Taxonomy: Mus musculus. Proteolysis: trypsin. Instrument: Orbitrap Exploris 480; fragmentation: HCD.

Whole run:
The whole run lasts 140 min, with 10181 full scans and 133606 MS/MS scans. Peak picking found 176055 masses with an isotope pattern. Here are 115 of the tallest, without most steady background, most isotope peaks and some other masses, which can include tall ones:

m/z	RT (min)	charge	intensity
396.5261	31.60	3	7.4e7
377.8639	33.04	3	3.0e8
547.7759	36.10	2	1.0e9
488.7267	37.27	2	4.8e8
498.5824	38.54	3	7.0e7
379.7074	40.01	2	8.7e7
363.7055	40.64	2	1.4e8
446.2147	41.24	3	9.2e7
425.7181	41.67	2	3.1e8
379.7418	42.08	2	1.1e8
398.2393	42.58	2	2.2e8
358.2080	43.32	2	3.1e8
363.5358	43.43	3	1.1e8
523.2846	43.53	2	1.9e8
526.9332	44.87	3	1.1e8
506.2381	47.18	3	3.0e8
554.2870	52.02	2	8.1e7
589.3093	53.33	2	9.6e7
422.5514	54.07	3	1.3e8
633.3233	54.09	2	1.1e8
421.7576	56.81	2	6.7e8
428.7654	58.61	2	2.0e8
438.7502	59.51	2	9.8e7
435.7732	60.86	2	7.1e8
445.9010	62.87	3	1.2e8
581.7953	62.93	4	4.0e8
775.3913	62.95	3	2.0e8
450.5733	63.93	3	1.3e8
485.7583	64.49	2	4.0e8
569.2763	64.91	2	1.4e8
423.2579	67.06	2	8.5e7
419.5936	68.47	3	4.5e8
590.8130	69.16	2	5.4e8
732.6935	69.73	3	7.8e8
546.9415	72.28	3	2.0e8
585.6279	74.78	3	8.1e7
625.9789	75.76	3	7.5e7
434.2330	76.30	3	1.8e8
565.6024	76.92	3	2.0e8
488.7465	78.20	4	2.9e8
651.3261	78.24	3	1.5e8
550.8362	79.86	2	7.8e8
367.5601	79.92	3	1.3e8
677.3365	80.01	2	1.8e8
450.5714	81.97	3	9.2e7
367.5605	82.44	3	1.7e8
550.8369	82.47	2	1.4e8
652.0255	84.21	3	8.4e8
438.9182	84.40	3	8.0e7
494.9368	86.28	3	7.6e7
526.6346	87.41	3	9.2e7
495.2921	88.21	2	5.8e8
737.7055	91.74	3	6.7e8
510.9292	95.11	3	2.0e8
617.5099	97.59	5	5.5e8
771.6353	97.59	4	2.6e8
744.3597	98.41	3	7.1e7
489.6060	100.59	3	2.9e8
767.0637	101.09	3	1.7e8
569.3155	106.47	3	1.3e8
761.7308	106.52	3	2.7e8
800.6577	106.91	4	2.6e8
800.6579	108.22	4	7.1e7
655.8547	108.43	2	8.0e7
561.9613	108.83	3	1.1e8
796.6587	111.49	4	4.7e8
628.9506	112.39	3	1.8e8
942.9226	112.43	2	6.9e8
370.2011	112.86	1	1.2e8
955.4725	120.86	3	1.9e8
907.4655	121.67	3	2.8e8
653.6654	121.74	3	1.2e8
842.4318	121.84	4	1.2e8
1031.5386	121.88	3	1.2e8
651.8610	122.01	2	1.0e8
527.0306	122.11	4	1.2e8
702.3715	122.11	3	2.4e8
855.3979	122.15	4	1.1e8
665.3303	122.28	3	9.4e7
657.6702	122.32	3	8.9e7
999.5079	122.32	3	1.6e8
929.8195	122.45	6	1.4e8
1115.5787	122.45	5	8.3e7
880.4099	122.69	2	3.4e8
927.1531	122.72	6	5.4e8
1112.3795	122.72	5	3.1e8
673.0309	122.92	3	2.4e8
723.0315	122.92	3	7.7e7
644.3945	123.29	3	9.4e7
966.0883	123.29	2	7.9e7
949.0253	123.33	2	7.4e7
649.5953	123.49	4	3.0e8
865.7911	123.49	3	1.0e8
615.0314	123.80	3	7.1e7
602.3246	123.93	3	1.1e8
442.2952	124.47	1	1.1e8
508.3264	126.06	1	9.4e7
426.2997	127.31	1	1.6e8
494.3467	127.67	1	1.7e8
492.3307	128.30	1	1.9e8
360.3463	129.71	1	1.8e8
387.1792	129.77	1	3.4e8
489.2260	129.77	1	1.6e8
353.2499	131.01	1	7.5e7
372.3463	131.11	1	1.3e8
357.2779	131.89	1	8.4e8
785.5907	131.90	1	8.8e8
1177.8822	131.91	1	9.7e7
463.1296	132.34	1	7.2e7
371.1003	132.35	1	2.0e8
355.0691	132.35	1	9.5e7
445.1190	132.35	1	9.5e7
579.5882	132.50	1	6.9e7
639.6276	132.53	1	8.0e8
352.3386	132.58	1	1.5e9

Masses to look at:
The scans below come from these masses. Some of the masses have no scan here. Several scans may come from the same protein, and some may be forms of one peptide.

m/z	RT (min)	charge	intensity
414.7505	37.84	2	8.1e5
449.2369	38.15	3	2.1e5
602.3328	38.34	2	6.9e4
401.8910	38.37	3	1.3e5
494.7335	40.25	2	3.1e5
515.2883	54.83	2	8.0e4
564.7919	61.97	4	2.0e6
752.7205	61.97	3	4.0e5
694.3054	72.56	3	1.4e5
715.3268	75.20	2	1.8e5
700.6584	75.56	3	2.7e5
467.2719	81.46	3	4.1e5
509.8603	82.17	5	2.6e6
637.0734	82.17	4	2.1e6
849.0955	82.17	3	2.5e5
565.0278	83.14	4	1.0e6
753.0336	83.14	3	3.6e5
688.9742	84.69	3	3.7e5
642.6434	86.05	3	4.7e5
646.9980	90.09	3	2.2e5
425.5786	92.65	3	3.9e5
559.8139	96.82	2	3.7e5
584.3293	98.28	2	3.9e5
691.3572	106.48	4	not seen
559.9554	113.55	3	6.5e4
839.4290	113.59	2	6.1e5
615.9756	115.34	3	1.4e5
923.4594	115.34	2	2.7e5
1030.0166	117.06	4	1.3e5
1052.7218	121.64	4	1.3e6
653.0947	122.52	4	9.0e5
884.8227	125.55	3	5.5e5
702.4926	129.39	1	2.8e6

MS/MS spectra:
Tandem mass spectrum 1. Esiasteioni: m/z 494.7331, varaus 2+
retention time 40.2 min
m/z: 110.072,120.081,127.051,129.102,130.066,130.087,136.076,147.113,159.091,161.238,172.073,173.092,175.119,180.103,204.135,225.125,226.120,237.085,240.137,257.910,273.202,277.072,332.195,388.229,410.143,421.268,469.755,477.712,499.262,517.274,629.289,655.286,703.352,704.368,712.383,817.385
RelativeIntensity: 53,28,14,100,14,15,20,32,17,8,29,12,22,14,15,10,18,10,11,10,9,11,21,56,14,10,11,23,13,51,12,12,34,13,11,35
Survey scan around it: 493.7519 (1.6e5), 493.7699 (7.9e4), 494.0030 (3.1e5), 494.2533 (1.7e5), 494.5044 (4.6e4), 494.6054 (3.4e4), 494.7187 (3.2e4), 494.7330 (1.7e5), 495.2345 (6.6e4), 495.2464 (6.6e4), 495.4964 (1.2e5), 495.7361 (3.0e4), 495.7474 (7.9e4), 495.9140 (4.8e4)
Putative peptide: GNNWEGGVR 99%
From: Steryl-sulfatase (Sts, P50427)
Peak annotations:
159.091  immonium W
172.073  b2
175.119  y1
388.229  y4
499.262  y5-H2O
517.274  y5
703.352  y6
817.385  y7

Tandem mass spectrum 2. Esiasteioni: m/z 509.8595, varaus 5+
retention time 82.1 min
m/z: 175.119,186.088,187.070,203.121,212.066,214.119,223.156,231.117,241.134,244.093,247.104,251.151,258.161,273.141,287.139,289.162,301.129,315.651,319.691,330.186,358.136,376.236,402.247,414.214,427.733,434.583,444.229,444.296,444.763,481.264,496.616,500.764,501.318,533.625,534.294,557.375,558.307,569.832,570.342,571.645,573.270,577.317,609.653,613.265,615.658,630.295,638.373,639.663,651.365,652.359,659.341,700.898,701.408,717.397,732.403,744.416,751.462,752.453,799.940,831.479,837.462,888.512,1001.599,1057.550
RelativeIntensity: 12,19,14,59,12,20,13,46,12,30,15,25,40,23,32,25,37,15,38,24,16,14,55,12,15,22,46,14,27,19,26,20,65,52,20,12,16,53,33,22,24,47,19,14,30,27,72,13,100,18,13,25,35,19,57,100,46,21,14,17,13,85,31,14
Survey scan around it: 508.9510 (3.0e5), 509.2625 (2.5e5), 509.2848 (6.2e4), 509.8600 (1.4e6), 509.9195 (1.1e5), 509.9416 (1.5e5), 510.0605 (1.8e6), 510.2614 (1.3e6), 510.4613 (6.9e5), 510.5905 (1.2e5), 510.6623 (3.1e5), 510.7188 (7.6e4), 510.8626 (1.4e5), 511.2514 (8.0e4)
Putative peptide: MVVNEGADGGQSVYHIHLHVLGGR 99%
From: Adenosine 5'-monophosphoramidase HINT1 (Hint1, P70349)
Peak annotations:
175.119  y1
186.088  internal-GQ
187.070  internal-EG
203.121  a2
214.119  internal-VN
223.156  internal-HI-CO
231.117  b2
244.093  internal-NE
251.151  internal-HI
289.162  y3
301.129  internal-YH
319.691  y6 2+
330.186  b3
358.136  internal-DGGQ
376.236  y7 2+
402.247  y4
414.214  internal-YHI
434.583  y11 3+
444.229  b4
444.763  y8 2+
496.616  y13 3+
501.318  y5
558.307  y15 3+
569.832  y10 2+
573.270  b5
577.317  y16 3+
613.265  b6-NH3
615.658  y17 3+
630.295  b6
638.373  y6
651.365  y11 2+
700.898  y12 2+
744.416  y13 2+
751.462  y7
799.940  y14-NH3 2+
888.512  y8
1001.599  y9

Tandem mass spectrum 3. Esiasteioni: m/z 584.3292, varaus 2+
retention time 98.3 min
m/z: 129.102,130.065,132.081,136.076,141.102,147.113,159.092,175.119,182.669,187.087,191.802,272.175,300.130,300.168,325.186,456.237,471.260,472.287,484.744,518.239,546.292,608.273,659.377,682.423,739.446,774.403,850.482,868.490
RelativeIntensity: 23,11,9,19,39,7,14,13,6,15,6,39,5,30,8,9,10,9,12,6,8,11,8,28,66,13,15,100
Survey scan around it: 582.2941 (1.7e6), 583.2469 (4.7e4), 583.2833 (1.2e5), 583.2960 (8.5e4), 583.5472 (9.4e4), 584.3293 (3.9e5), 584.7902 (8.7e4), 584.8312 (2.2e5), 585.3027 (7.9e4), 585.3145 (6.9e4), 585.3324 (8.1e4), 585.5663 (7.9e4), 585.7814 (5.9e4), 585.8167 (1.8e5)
Putative peptide: LWEGPISIPR 99%
From: Tripartite motif-containing protein 14 (Trim14, Q8BVW3)
Peak annotations:
159.092  immonium W
175.119  y1
272.175  y2
300.168  b2
472.287  y4
682.423  y6
739.446  y7
850.482  y8-H2O
868.490  y8

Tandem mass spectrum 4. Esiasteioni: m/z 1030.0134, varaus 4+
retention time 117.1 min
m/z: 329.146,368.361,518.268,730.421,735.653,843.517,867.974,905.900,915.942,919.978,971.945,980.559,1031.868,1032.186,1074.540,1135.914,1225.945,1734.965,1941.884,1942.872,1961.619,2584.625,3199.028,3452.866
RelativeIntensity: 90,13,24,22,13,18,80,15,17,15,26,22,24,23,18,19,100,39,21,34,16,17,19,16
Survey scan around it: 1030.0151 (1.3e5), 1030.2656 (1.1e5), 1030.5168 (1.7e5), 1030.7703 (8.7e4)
Putative peptide: AEQLPSSALQGSEQREDQDEALPSSIQELHLLVQNTR 60% / something else 40%
From: Rab GTPase-binding effector protein 2 (Rabep2, Q91WG2), if the peptide is right
Peak annotations:
329.146  b3
518.268  y4
730.421  y6
843.517  y7
867.974  y15 2+
980.559  y8
1225.945  y33 3+
1734.965  y15

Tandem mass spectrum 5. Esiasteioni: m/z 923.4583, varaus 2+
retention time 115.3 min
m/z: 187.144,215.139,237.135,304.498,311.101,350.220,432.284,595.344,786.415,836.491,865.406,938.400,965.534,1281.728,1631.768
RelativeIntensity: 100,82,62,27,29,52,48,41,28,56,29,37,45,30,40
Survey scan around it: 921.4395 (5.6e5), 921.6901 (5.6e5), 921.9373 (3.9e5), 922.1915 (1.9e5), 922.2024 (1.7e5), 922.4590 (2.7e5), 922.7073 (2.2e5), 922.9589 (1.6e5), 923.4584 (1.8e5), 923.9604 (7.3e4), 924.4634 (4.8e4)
Putative peptide: TLSESESFEAAVYTLAK 90%
From: N-acylethanolamine-hydrolyzing acid amidase (Naaa, Q9D7V9)
Peak annotations:
187.144  a2
215.139  b2
432.284  y4
595.344  y5
836.491  y8
965.534  y9
1631.768  y15

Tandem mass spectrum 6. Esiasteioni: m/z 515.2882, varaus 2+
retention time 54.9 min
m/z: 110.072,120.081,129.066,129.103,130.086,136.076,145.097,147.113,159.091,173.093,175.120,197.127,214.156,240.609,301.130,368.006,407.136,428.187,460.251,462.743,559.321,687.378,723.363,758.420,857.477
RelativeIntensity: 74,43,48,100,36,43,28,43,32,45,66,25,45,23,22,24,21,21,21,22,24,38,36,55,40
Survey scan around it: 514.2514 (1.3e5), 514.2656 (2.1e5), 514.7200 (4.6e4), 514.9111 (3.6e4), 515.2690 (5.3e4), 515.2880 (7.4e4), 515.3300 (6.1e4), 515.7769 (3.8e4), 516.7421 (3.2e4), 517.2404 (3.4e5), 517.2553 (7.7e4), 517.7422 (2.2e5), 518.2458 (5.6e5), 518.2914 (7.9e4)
Putative peptide: TAVAQVIGDR 99%
From: N-acylethanolamine-hydrolyzing acid amidase (Naaa, Q9D7V9)
Peak annotations:
145.097  a2
173.093  b2
175.120  y1
460.251  y4
559.321  y5
687.378  y6
758.420  y7
857.477  y8

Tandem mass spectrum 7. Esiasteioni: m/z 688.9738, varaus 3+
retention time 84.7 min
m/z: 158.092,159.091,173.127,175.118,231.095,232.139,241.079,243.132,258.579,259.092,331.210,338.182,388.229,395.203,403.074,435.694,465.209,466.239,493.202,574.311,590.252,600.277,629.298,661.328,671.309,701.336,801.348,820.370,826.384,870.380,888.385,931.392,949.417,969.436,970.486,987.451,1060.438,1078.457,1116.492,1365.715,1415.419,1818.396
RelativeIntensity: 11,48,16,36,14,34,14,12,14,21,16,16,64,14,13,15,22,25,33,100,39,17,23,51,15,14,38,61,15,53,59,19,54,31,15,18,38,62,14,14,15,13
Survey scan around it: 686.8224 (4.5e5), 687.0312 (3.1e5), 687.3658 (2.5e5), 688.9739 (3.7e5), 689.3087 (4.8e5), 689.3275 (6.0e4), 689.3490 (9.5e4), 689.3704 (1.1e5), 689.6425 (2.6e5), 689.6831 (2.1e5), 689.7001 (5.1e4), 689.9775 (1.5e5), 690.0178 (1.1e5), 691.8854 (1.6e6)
Putative peptide: SLHGAYGDSVEEMDWGVGR 99%
From: Steryl-sulfatase (Sts, P50427)
Peak annotations:
158.092  y1-NH3
159.091  immonium W
173.127  a2
175.118  y1
231.095  internal-EE-CO
232.139  y2
241.079  internal-EE-H2O
259.092  internal-EE
331.210  y3
338.182  b3
388.229  y4
395.203  b4
435.694  b9-H2O 2+
466.239  b5
574.311  y5
629.298  b6
801.348  b8
820.370  y7
870.380  b9-H2O
888.385  b9
949.417  y8
969.436  b10-H2O
987.451  b10
1060.438  y9-H2O
1078.457  y9
1116.492  b11

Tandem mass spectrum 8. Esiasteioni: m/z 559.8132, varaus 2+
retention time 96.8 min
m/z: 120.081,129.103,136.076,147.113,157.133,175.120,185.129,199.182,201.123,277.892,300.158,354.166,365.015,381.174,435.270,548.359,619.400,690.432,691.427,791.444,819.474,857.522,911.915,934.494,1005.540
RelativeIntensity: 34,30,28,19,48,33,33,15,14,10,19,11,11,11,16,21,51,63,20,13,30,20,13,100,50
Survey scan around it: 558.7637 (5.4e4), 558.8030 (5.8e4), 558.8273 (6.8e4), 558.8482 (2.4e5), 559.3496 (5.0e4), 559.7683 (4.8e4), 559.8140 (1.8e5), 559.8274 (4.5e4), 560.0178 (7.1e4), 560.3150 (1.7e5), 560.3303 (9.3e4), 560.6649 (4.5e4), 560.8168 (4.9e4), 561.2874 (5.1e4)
Putative peptide: LADEAALFLR 99%
From: Steryl-sulfatase (Sts, P50427)
Peak annotations:
120.081  immonium F
157.133  a2
175.120  y1
185.129  b2
300.158  b3
435.270  y3
548.359  y4
619.400  y5
690.432  y6
819.474  y7
934.494  y8
1005.540  y9

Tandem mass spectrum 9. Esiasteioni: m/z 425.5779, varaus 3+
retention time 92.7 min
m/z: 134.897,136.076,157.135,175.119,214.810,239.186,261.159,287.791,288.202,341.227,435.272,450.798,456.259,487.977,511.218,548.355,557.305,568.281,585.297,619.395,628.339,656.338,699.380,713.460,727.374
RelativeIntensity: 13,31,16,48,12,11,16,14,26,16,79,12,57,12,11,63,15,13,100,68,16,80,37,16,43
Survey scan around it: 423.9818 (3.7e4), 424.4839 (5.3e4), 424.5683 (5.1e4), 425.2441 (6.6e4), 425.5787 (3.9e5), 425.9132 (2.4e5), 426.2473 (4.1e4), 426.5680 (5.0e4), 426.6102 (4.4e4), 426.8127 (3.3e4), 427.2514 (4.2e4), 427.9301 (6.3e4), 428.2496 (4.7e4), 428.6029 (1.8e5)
Compared with scan 8, this peptide measures about 156.10 Da heavier. Shared peaks include that scan's y1, y3, y4 and y5. Moved by the same mass: scan 8's b2 to 341.227 (b3 here), b3 to 456.259 (b4 here).
Putative peptide: RLADEAALFLR 99%
From: Steryl-sulfatase (Sts, P50427)
Peak annotations:
175.119  y1
261.159  internal-LF
288.202  y2
341.227  b3
435.272  y3
456.259  b4
548.355  y4
557.305  a5
568.281  b5-NH3
585.297  b5
619.395  y5
628.339  a6
656.338  b6
699.380  a7
727.374  b7

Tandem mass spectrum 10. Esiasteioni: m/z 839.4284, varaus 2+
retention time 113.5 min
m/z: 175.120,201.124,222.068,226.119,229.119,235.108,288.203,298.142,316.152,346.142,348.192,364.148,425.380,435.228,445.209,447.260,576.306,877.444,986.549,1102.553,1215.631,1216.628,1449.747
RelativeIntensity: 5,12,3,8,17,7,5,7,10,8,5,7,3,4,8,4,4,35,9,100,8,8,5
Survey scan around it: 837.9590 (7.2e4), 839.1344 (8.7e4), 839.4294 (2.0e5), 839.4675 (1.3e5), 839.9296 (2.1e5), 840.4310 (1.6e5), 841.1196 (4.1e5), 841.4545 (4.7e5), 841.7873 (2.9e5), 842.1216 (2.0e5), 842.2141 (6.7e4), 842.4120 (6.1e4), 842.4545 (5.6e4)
Putative peptide: VESFLPQPFTDEIR 99%
From: N-acylethanolamine-hydrolyzing acid amidase (Naaa, Q9D7V9)
Peak annotations:
175.120  y1
201.124  a2
226.119  internal-PQ
229.119  b2
235.108  internal-SF
288.203  y2
298.142  b3-H2O
316.152  b3
348.192  internal-SFL
445.209  b4-H2O
576.306  b5
877.444  y7
1102.553  y9
1215.631  y10
1216.628  y10 iso1
1449.747  y12

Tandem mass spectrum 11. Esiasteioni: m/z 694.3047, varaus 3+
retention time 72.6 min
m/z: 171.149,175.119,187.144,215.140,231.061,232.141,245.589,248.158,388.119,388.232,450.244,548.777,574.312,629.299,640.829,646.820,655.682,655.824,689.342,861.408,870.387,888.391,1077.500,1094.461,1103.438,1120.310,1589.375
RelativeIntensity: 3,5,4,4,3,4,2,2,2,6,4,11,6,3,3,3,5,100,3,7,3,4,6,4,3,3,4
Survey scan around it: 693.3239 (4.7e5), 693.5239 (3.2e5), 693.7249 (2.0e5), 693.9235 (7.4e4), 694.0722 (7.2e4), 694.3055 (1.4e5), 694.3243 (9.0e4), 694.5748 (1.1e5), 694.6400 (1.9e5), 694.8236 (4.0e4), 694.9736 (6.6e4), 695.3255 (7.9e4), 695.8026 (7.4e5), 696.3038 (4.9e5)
Compared with scan 7, this peptide measures about 15.99 Da heavier. The peaks in common include that scan's b6, b9, y1, y2, y4 and y5. Moved by the same mass: that scan's y9 to 1094.461.
Putative peptide: SLHGAYGDSVEEM(ox)DWGVGR 90%
From: Steryl-sulfatase (Sts, P50427)
Peak annotations:
175.119  y1
232.141  y2
388.232  y4
574.312  y5
629.299  b6
689.342  y6
870.387  b9-H2O
888.391  b9
1094.461  y9

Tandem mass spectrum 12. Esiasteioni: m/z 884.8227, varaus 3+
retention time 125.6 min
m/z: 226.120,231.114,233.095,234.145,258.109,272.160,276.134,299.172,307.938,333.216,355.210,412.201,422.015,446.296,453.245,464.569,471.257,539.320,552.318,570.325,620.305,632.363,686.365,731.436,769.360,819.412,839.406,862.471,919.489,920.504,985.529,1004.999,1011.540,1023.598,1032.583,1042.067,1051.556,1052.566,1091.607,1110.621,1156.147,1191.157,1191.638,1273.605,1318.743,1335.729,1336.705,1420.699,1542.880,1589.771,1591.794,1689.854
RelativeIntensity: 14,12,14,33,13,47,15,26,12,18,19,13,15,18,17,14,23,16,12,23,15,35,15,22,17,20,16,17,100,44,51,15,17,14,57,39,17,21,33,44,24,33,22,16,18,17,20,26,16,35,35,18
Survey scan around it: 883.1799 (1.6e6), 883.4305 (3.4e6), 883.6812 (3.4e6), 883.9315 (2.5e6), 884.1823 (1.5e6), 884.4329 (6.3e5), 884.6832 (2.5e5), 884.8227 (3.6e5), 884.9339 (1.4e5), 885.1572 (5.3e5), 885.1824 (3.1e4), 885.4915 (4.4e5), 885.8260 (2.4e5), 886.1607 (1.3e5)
Putative peptide: TAVAQVIGDRVPQWVLGMVGEIVSK 99%
From: N-acylethanolamine-hydrolyzing acid amidase (Naaa, Q9D7V9)
Peak annotations:
226.120  internal-PQ
231.114  internal-MV
234.145  y2
272.160  b3
299.172  internal-VAQ
333.216  y3
412.201  internal-PQW
446.296  y4
453.245  b5-H2O
471.257  b5
552.318  b6-H2O
570.325  b6
632.363  y6
731.436  y7
862.471  y8
919.489  y9
985.529  y18 2+
1032.583  y10
1042.067  y19 2+
1091.607  y20 2+
1110.621  b11
1191.157  y22 2+
1335.729  b13

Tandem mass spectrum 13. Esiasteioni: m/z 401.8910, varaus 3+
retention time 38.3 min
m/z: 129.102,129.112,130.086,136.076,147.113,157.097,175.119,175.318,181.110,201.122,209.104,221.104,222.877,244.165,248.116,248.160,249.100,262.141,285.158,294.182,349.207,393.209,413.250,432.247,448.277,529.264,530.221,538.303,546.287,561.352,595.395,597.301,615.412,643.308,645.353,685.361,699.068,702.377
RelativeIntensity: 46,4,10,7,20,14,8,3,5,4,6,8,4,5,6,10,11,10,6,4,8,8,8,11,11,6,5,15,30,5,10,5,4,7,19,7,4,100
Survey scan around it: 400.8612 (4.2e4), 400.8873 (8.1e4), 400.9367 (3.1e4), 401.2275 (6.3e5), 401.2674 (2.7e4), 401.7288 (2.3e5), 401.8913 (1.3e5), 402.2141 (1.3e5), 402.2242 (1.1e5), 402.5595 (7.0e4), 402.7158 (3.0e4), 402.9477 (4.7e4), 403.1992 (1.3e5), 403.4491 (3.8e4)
Putative peptide: NDKGDIIVTTK 99%
From: Exocyst complex component 2 (Exoc2, Q9D4H1)
Peak annotations:
129.102  y1-H2O
130.086  y1-NH3
147.113  y1
248.160  y2
349.207  y3
448.277  y4
530.221  b5
643.308  b6

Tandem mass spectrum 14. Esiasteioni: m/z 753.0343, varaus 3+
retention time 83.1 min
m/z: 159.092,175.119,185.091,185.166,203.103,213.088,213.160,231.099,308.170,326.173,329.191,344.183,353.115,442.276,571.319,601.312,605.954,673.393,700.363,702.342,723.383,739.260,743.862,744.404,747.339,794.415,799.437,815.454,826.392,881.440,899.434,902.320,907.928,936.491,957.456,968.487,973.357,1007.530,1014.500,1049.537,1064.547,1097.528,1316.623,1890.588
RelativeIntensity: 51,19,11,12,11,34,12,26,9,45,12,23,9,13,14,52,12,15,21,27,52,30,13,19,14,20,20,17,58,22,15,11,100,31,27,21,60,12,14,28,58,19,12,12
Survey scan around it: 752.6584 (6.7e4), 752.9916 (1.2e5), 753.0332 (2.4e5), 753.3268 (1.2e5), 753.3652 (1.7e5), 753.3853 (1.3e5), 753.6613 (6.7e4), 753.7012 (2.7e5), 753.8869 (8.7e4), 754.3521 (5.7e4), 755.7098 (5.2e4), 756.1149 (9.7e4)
Putative peptide: ETLVYFTSDHGAHVEELGPR 99%
From: Steryl-sulfatase (Sts, P50427)
Peak annotations:
175.119  y1
185.166  internal-LV-CO
203.103  a2
213.088  b2-H2O
213.160  internal-LV
231.099  b2
308.170  internal-AHV
326.173  b3-H2O
329.191  y3
344.183  b3
442.276  y4
571.319  y5
601.312  y11 2+
700.363  y6
702.342  y13 2+
743.862  y14-H2O 2+
799.437  y7
826.392  y15 2+
907.928  y16 2+
936.491  y8
957.456  y17 2+
1007.530  y9
1064.547  y10
1316.623  y12

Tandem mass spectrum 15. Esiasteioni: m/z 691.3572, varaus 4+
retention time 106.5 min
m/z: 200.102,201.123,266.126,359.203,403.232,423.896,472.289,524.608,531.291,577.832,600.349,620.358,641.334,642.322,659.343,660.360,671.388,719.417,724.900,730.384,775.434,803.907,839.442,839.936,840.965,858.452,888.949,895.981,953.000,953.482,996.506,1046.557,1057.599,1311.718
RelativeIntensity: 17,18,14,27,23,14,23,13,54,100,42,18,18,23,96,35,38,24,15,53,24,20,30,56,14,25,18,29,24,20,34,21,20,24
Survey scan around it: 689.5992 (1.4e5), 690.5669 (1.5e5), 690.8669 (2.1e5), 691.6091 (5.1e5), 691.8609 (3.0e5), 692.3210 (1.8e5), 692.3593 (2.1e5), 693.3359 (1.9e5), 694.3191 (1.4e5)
Putative peptide: LQHQLVSTEDALRDALNQAQQVER 90%
From: CAP-Gly domain-containing linker protein 2 (Clip2, Q9Z0H8)
Peak annotations:
200.102  internal-QA
266.126  internal-QH
403.232  y3
531.291  y4
620.358  b5
641.334  y5-H2O
642.322  y5-NH3
659.343  y5
719.417  b6
730.384  y6
803.907  b14 2+
839.442  b15 2+
839.936  b15 2+ iso1
858.452  y7
895.981  b16 2+
953.000  b17 2+
Looks chimeric with: LDLERETIELVHTEPTNVAQLPSR, charge 4, m/z 690.87; its peaks: y3 359.203, y4 472.289, y5 600.349, y6 671.388, b11 1311.718

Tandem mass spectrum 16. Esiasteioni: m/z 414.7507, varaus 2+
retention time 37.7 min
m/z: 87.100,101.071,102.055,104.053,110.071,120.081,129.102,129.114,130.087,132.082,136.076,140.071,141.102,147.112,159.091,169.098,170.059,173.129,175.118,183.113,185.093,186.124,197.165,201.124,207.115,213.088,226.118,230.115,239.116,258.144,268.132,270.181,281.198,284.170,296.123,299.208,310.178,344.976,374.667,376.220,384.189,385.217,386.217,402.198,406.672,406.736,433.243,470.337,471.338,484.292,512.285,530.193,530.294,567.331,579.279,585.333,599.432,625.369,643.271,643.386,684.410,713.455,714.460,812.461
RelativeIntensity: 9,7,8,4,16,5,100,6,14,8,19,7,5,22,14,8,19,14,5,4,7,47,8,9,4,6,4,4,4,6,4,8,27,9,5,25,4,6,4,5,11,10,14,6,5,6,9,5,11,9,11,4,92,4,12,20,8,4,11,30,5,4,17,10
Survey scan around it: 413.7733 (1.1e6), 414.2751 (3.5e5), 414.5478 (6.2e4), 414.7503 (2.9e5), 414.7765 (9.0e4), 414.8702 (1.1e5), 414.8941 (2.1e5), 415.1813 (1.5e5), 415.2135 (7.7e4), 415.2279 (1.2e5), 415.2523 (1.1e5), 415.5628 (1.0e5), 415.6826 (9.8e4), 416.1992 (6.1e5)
Putative peptide: GKLSQPAK 40% / KGLSQPAK 20% / something else 40%
The order of two neighbouring residues is in doubt.
Peak annotations (top candidate):
101.071  immonium Q
129.102  y1-H2O
130.087  y1-NH3
147.112  y1
169.098  b2-NH3
186.124  b2
201.124  y2-NH3
281.198  b3-H2O
299.208  b3
384.189  internal-SQPA
512.285  y5-H2O
530.294  y5
625.369  y6-H2O

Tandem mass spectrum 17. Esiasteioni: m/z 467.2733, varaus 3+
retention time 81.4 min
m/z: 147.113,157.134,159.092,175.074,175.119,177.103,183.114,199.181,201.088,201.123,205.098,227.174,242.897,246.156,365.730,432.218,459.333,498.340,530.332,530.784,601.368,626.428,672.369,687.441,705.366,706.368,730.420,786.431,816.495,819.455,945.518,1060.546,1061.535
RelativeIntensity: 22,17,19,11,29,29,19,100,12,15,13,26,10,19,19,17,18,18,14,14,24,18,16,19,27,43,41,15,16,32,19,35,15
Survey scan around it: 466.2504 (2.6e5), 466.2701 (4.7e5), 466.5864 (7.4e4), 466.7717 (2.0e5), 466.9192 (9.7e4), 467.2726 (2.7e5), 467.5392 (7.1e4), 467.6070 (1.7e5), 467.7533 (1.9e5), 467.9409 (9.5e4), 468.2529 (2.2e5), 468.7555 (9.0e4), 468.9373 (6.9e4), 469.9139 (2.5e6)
Putative peptide: LLLDEEEVLAKK 99%
From: Tripartite motif-containing protein 14 (Trim14, Q8BVW3)
Peak annotations:
147.113  y1
199.181  a2
227.174  b2
459.333  y4
530.784  y9 2+
687.441  y6
816.495  y7
945.518  y8
1060.546  y9

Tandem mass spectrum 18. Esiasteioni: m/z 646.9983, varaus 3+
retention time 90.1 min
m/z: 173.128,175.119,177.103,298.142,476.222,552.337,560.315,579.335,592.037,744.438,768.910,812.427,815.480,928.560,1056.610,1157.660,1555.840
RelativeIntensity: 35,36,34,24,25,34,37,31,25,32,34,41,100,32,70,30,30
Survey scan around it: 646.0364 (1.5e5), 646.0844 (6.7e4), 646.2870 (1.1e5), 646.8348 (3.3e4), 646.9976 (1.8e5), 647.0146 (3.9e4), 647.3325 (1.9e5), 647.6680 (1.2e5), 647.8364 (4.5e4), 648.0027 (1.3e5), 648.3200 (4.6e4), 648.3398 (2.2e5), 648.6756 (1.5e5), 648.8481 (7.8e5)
Putative peptide: DSISSYETQIAALKQER 99%
From: Rab GTPase-binding effector protein 2 (Rabep2, Q91WG2)
Peak annotations:
175.119  y1
298.142  b3-H2O
560.315  y4
579.335  y10 2+
744.438  y6
768.910  y13 2+
812.427  y14 2+
815.480  y7
928.560  y8
1056.610  y9
1157.660  y10

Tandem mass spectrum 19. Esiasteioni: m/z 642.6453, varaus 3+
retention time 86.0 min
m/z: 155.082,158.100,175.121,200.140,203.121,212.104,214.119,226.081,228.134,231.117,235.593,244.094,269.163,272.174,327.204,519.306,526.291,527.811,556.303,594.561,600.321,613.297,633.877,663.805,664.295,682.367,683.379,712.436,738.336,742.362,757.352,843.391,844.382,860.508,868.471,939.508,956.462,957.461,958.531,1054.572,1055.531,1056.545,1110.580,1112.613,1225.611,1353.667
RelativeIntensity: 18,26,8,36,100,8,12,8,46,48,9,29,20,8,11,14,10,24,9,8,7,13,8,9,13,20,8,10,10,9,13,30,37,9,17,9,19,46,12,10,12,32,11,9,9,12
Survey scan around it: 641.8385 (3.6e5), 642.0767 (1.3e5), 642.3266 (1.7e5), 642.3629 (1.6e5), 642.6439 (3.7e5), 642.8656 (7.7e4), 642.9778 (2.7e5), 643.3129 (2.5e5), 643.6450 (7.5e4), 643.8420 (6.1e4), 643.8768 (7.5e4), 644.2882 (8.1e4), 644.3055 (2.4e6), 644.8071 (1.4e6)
Putative peptide: MVVNEGADGGQSVYHIHL 90%
From: Adenosine 5'-monophosphoramidase HINT1 (Hint1, P70349)
Peak annotations:
203.121  a2
231.117  b2
244.094  internal-GAD
269.163  y2
519.306  y4
613.297  y11 2+
682.367  y5
868.471  y7
1110.580  y10
1225.611  y11
1353.667  y13

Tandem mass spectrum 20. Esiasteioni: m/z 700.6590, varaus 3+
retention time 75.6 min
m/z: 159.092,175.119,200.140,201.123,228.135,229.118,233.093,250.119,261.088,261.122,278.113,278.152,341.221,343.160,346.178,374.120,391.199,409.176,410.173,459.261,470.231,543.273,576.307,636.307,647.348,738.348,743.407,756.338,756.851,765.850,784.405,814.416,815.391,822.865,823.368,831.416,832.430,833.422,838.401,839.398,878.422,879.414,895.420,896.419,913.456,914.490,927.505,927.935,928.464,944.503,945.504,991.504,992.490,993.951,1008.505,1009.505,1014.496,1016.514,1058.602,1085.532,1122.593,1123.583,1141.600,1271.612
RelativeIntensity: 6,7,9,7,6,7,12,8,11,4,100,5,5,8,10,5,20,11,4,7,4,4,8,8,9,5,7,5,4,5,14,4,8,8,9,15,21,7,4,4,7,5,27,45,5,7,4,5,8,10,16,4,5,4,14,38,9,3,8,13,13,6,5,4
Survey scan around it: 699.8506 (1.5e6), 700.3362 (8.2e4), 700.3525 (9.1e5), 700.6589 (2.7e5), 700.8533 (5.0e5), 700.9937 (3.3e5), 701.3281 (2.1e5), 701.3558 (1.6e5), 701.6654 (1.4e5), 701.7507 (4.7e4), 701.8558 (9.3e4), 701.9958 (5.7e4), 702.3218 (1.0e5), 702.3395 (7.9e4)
Putative peptide: LDNLDEEWATEHASQVSR 99%
From: Protein odr-4 homolog (Odr4, Q4PJX1)
Peak annotations:
159.092  immonium W
175.119  y1
201.123  a2
229.118  b2
343.160  b3
374.120  internal-DEE
543.273  y10 2+
576.307  y5
636.307  y11 2+
647.348  y6
756.338  y13-H2O 2+
756.851  y13-NH3 2+
784.405  y7
822.865  y14 2+
823.368  y14 2+ iso1
879.414  y15 2+
896.419  y8-NH3
913.456  y8
993.951  y17 2+
1014.496  y9
1085.532  y10
1271.612  y11
Looks chimeric with: YNILGTNTIM(ox)DK, charge 2, m/z 699.85; its peaks: b2 278.113, b3 391.199, y3 409.176, y7 838.401, y8 895.420, y9 1008.505

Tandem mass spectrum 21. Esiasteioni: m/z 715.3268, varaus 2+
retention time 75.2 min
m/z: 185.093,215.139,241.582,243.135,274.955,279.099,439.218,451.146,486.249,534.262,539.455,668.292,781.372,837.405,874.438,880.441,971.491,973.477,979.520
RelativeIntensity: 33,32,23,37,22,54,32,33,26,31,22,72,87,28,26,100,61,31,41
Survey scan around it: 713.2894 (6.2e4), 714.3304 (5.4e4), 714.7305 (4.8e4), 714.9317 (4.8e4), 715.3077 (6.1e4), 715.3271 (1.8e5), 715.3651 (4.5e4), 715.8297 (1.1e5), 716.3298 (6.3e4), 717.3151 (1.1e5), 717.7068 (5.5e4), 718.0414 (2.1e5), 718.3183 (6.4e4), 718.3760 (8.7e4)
Putative peptide: GDYDVVINDYEK 90%
From: Exocyst complex component 2 (Exoc2, Q9D4H1)
Peak annotations:
279.099  internal-DY
439.218  y3
451.146  b4
668.292  y5
781.372  y6
880.441  y7

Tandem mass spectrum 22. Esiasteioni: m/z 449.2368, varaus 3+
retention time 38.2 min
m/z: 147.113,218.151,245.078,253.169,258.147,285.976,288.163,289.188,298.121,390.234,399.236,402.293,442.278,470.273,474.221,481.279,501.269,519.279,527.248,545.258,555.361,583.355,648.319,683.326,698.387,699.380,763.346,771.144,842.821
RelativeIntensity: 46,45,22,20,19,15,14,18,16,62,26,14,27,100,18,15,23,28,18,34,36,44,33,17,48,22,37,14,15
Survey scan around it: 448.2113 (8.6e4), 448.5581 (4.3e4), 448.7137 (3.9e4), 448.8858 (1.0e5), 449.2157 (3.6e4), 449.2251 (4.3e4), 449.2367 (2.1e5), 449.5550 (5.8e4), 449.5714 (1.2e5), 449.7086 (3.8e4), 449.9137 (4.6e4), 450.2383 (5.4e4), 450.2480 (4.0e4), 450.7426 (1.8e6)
Putative peptide: LREALDEETAAK 99%
From: Rab GTPase-binding effector protein 2 (Rabep2, Q91WG2)
Peak annotations:
147.113  y1
218.151  y2
245.078  internal-DE
253.169  b2-NH3
289.188  y3
390.234  y4
399.236  b3
442.278  a4
470.273  b4
501.269  y5-H2O
519.279  y5
555.361  a5
583.355  b5
648.319  y6
698.387  b6
763.346  y7

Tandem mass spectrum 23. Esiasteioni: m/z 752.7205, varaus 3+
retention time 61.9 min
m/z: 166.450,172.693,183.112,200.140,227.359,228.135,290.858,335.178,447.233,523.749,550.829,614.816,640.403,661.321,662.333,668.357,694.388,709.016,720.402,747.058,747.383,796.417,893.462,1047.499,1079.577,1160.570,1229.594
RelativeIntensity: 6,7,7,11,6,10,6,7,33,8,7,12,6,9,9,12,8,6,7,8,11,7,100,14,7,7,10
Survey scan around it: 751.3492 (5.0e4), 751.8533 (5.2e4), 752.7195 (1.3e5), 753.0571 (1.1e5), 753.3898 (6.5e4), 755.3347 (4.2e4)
Putative peptide: QVQNAHTGLDLSVPQHQEVR 90%
From: HCLS1-binding protein 3 (Hs1bp3, Q3TC93)
Peak annotations:
200.140  a2
228.135  b2
447.233  y7 2+
523.749  b10-H2O 2+
661.321  b6-NH3
668.357  y5
747.058  prec-NH3 3+
796.417  y6
893.462  y7
1047.499  b10-NH3
1079.577  y9
1160.570  b11-NH3

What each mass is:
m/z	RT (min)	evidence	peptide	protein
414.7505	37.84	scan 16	GKLSQPAK (only a guess)	-
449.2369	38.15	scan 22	LREALDEETAAK	Rabep2
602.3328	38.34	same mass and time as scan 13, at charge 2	NDKGDIIVTTK	Exoc2
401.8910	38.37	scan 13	NDKGDIIVTTK	Exoc2
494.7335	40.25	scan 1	GNNWEGGVR	Sts
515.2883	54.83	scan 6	TAVAQVIGDR	Naaa
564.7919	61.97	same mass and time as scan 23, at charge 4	QVQNAHTGLDLSVPQHQEVR	Hs1bp3
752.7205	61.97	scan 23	QVQNAHTGLDLSVPQHQEVR	Hs1bp3
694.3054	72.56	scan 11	SLHGAYGDSVEEM(ox)DWGVGR	Sts
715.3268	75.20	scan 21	GDYDVVINDYEK	Exoc2
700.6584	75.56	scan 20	LDNLDEEWATEHASQVSR	Odr4
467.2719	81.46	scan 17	LLLDEEEVLAKK	Trim14
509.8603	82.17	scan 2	MVVNEGADGGQSVYHIHLHVLGGR	Hint1
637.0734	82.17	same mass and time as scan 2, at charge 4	MVVNEGADGGQSVYHIHLHVLGGR	Hint1
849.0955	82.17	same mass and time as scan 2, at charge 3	MVVNEGADGGQSVYHIHLHVLGGR	Hint1
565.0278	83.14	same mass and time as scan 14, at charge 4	ETLVYFTSDHGAHVEELGPR	Sts
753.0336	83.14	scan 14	ETLVYFTSDHGAHVEELGPR	Sts
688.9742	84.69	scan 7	SLHGAYGDSVEEMDWGVGR	Sts
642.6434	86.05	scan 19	MVVNEGADGGQSVYHIHL	Hint1
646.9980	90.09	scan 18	DSISSYETQIAALKQER	Rabep2
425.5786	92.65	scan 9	RLADEAALFLR	Sts
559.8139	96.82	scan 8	LADEAALFLR	Sts
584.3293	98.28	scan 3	LWEGPISIPR	Trim14
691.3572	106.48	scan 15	LQHQLVSTEDALRDALNQAQQVER	Clip2
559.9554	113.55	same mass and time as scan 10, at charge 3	VESFLPQPFTDEIR	Naaa
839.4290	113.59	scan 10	VESFLPQPFTDEIR	Naaa
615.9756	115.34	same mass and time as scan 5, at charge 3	TLSESESFEAAVYTLAK	Naaa
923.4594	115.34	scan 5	TLSESESFEAAVYTLAK	Naaa
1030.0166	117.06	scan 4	AEQLPSSALQGSEQREDQDEALPSSIQELHLLVQNTR (uncertain)	Rabep2, if the peptide is right
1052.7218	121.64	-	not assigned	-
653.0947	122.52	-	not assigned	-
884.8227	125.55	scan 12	TAVAQVIGDRVPQWVLGMVGEIVSK	Naaa
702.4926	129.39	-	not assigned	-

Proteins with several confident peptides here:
- Scans 1, 7, 8, 9, 11 and 14: 5 peptides of Steryl-sulfatase (Sts, P50427). These scans cover residues 271-281, 311-329, 342-361 and 377-385 of its 624 residues.
- Scans 2 and 19: 2 peptides of Adenosine 5'-monophosphoramidase HINT1 (Hint1, P70349). These scans cover residues 96-119 of its 126 residues.
- Scans 3 and 17: 2 peptides of Tripartite motif-containing protein 14 (Trim14, Q8BVW3). These scans cover residues 118-129 and 429-438 of its 440 residues.
- Scans 5, 6, 10 and 12: 4 peptides of N-acylethanolamine-hydrolyzing acid amidase (Naaa, Q9D7V9). These scans cover residues 67-105 and 228-244 of its 362 residues.
- Scans 13 and 21: 2 peptides of Exocyst complex component 2 (Exoc2, Q9D4H1). These scans cover residues 69-79 and 297-308 of its 924 residues.
- Scans 18 and 22: 2 peptides of Rab GTPase-binding effector protein 2 (Rabep2, Q91WG2). These scans cover residues 79-95 and 434-445 of its 554 residues. Scan 4 may belong here too.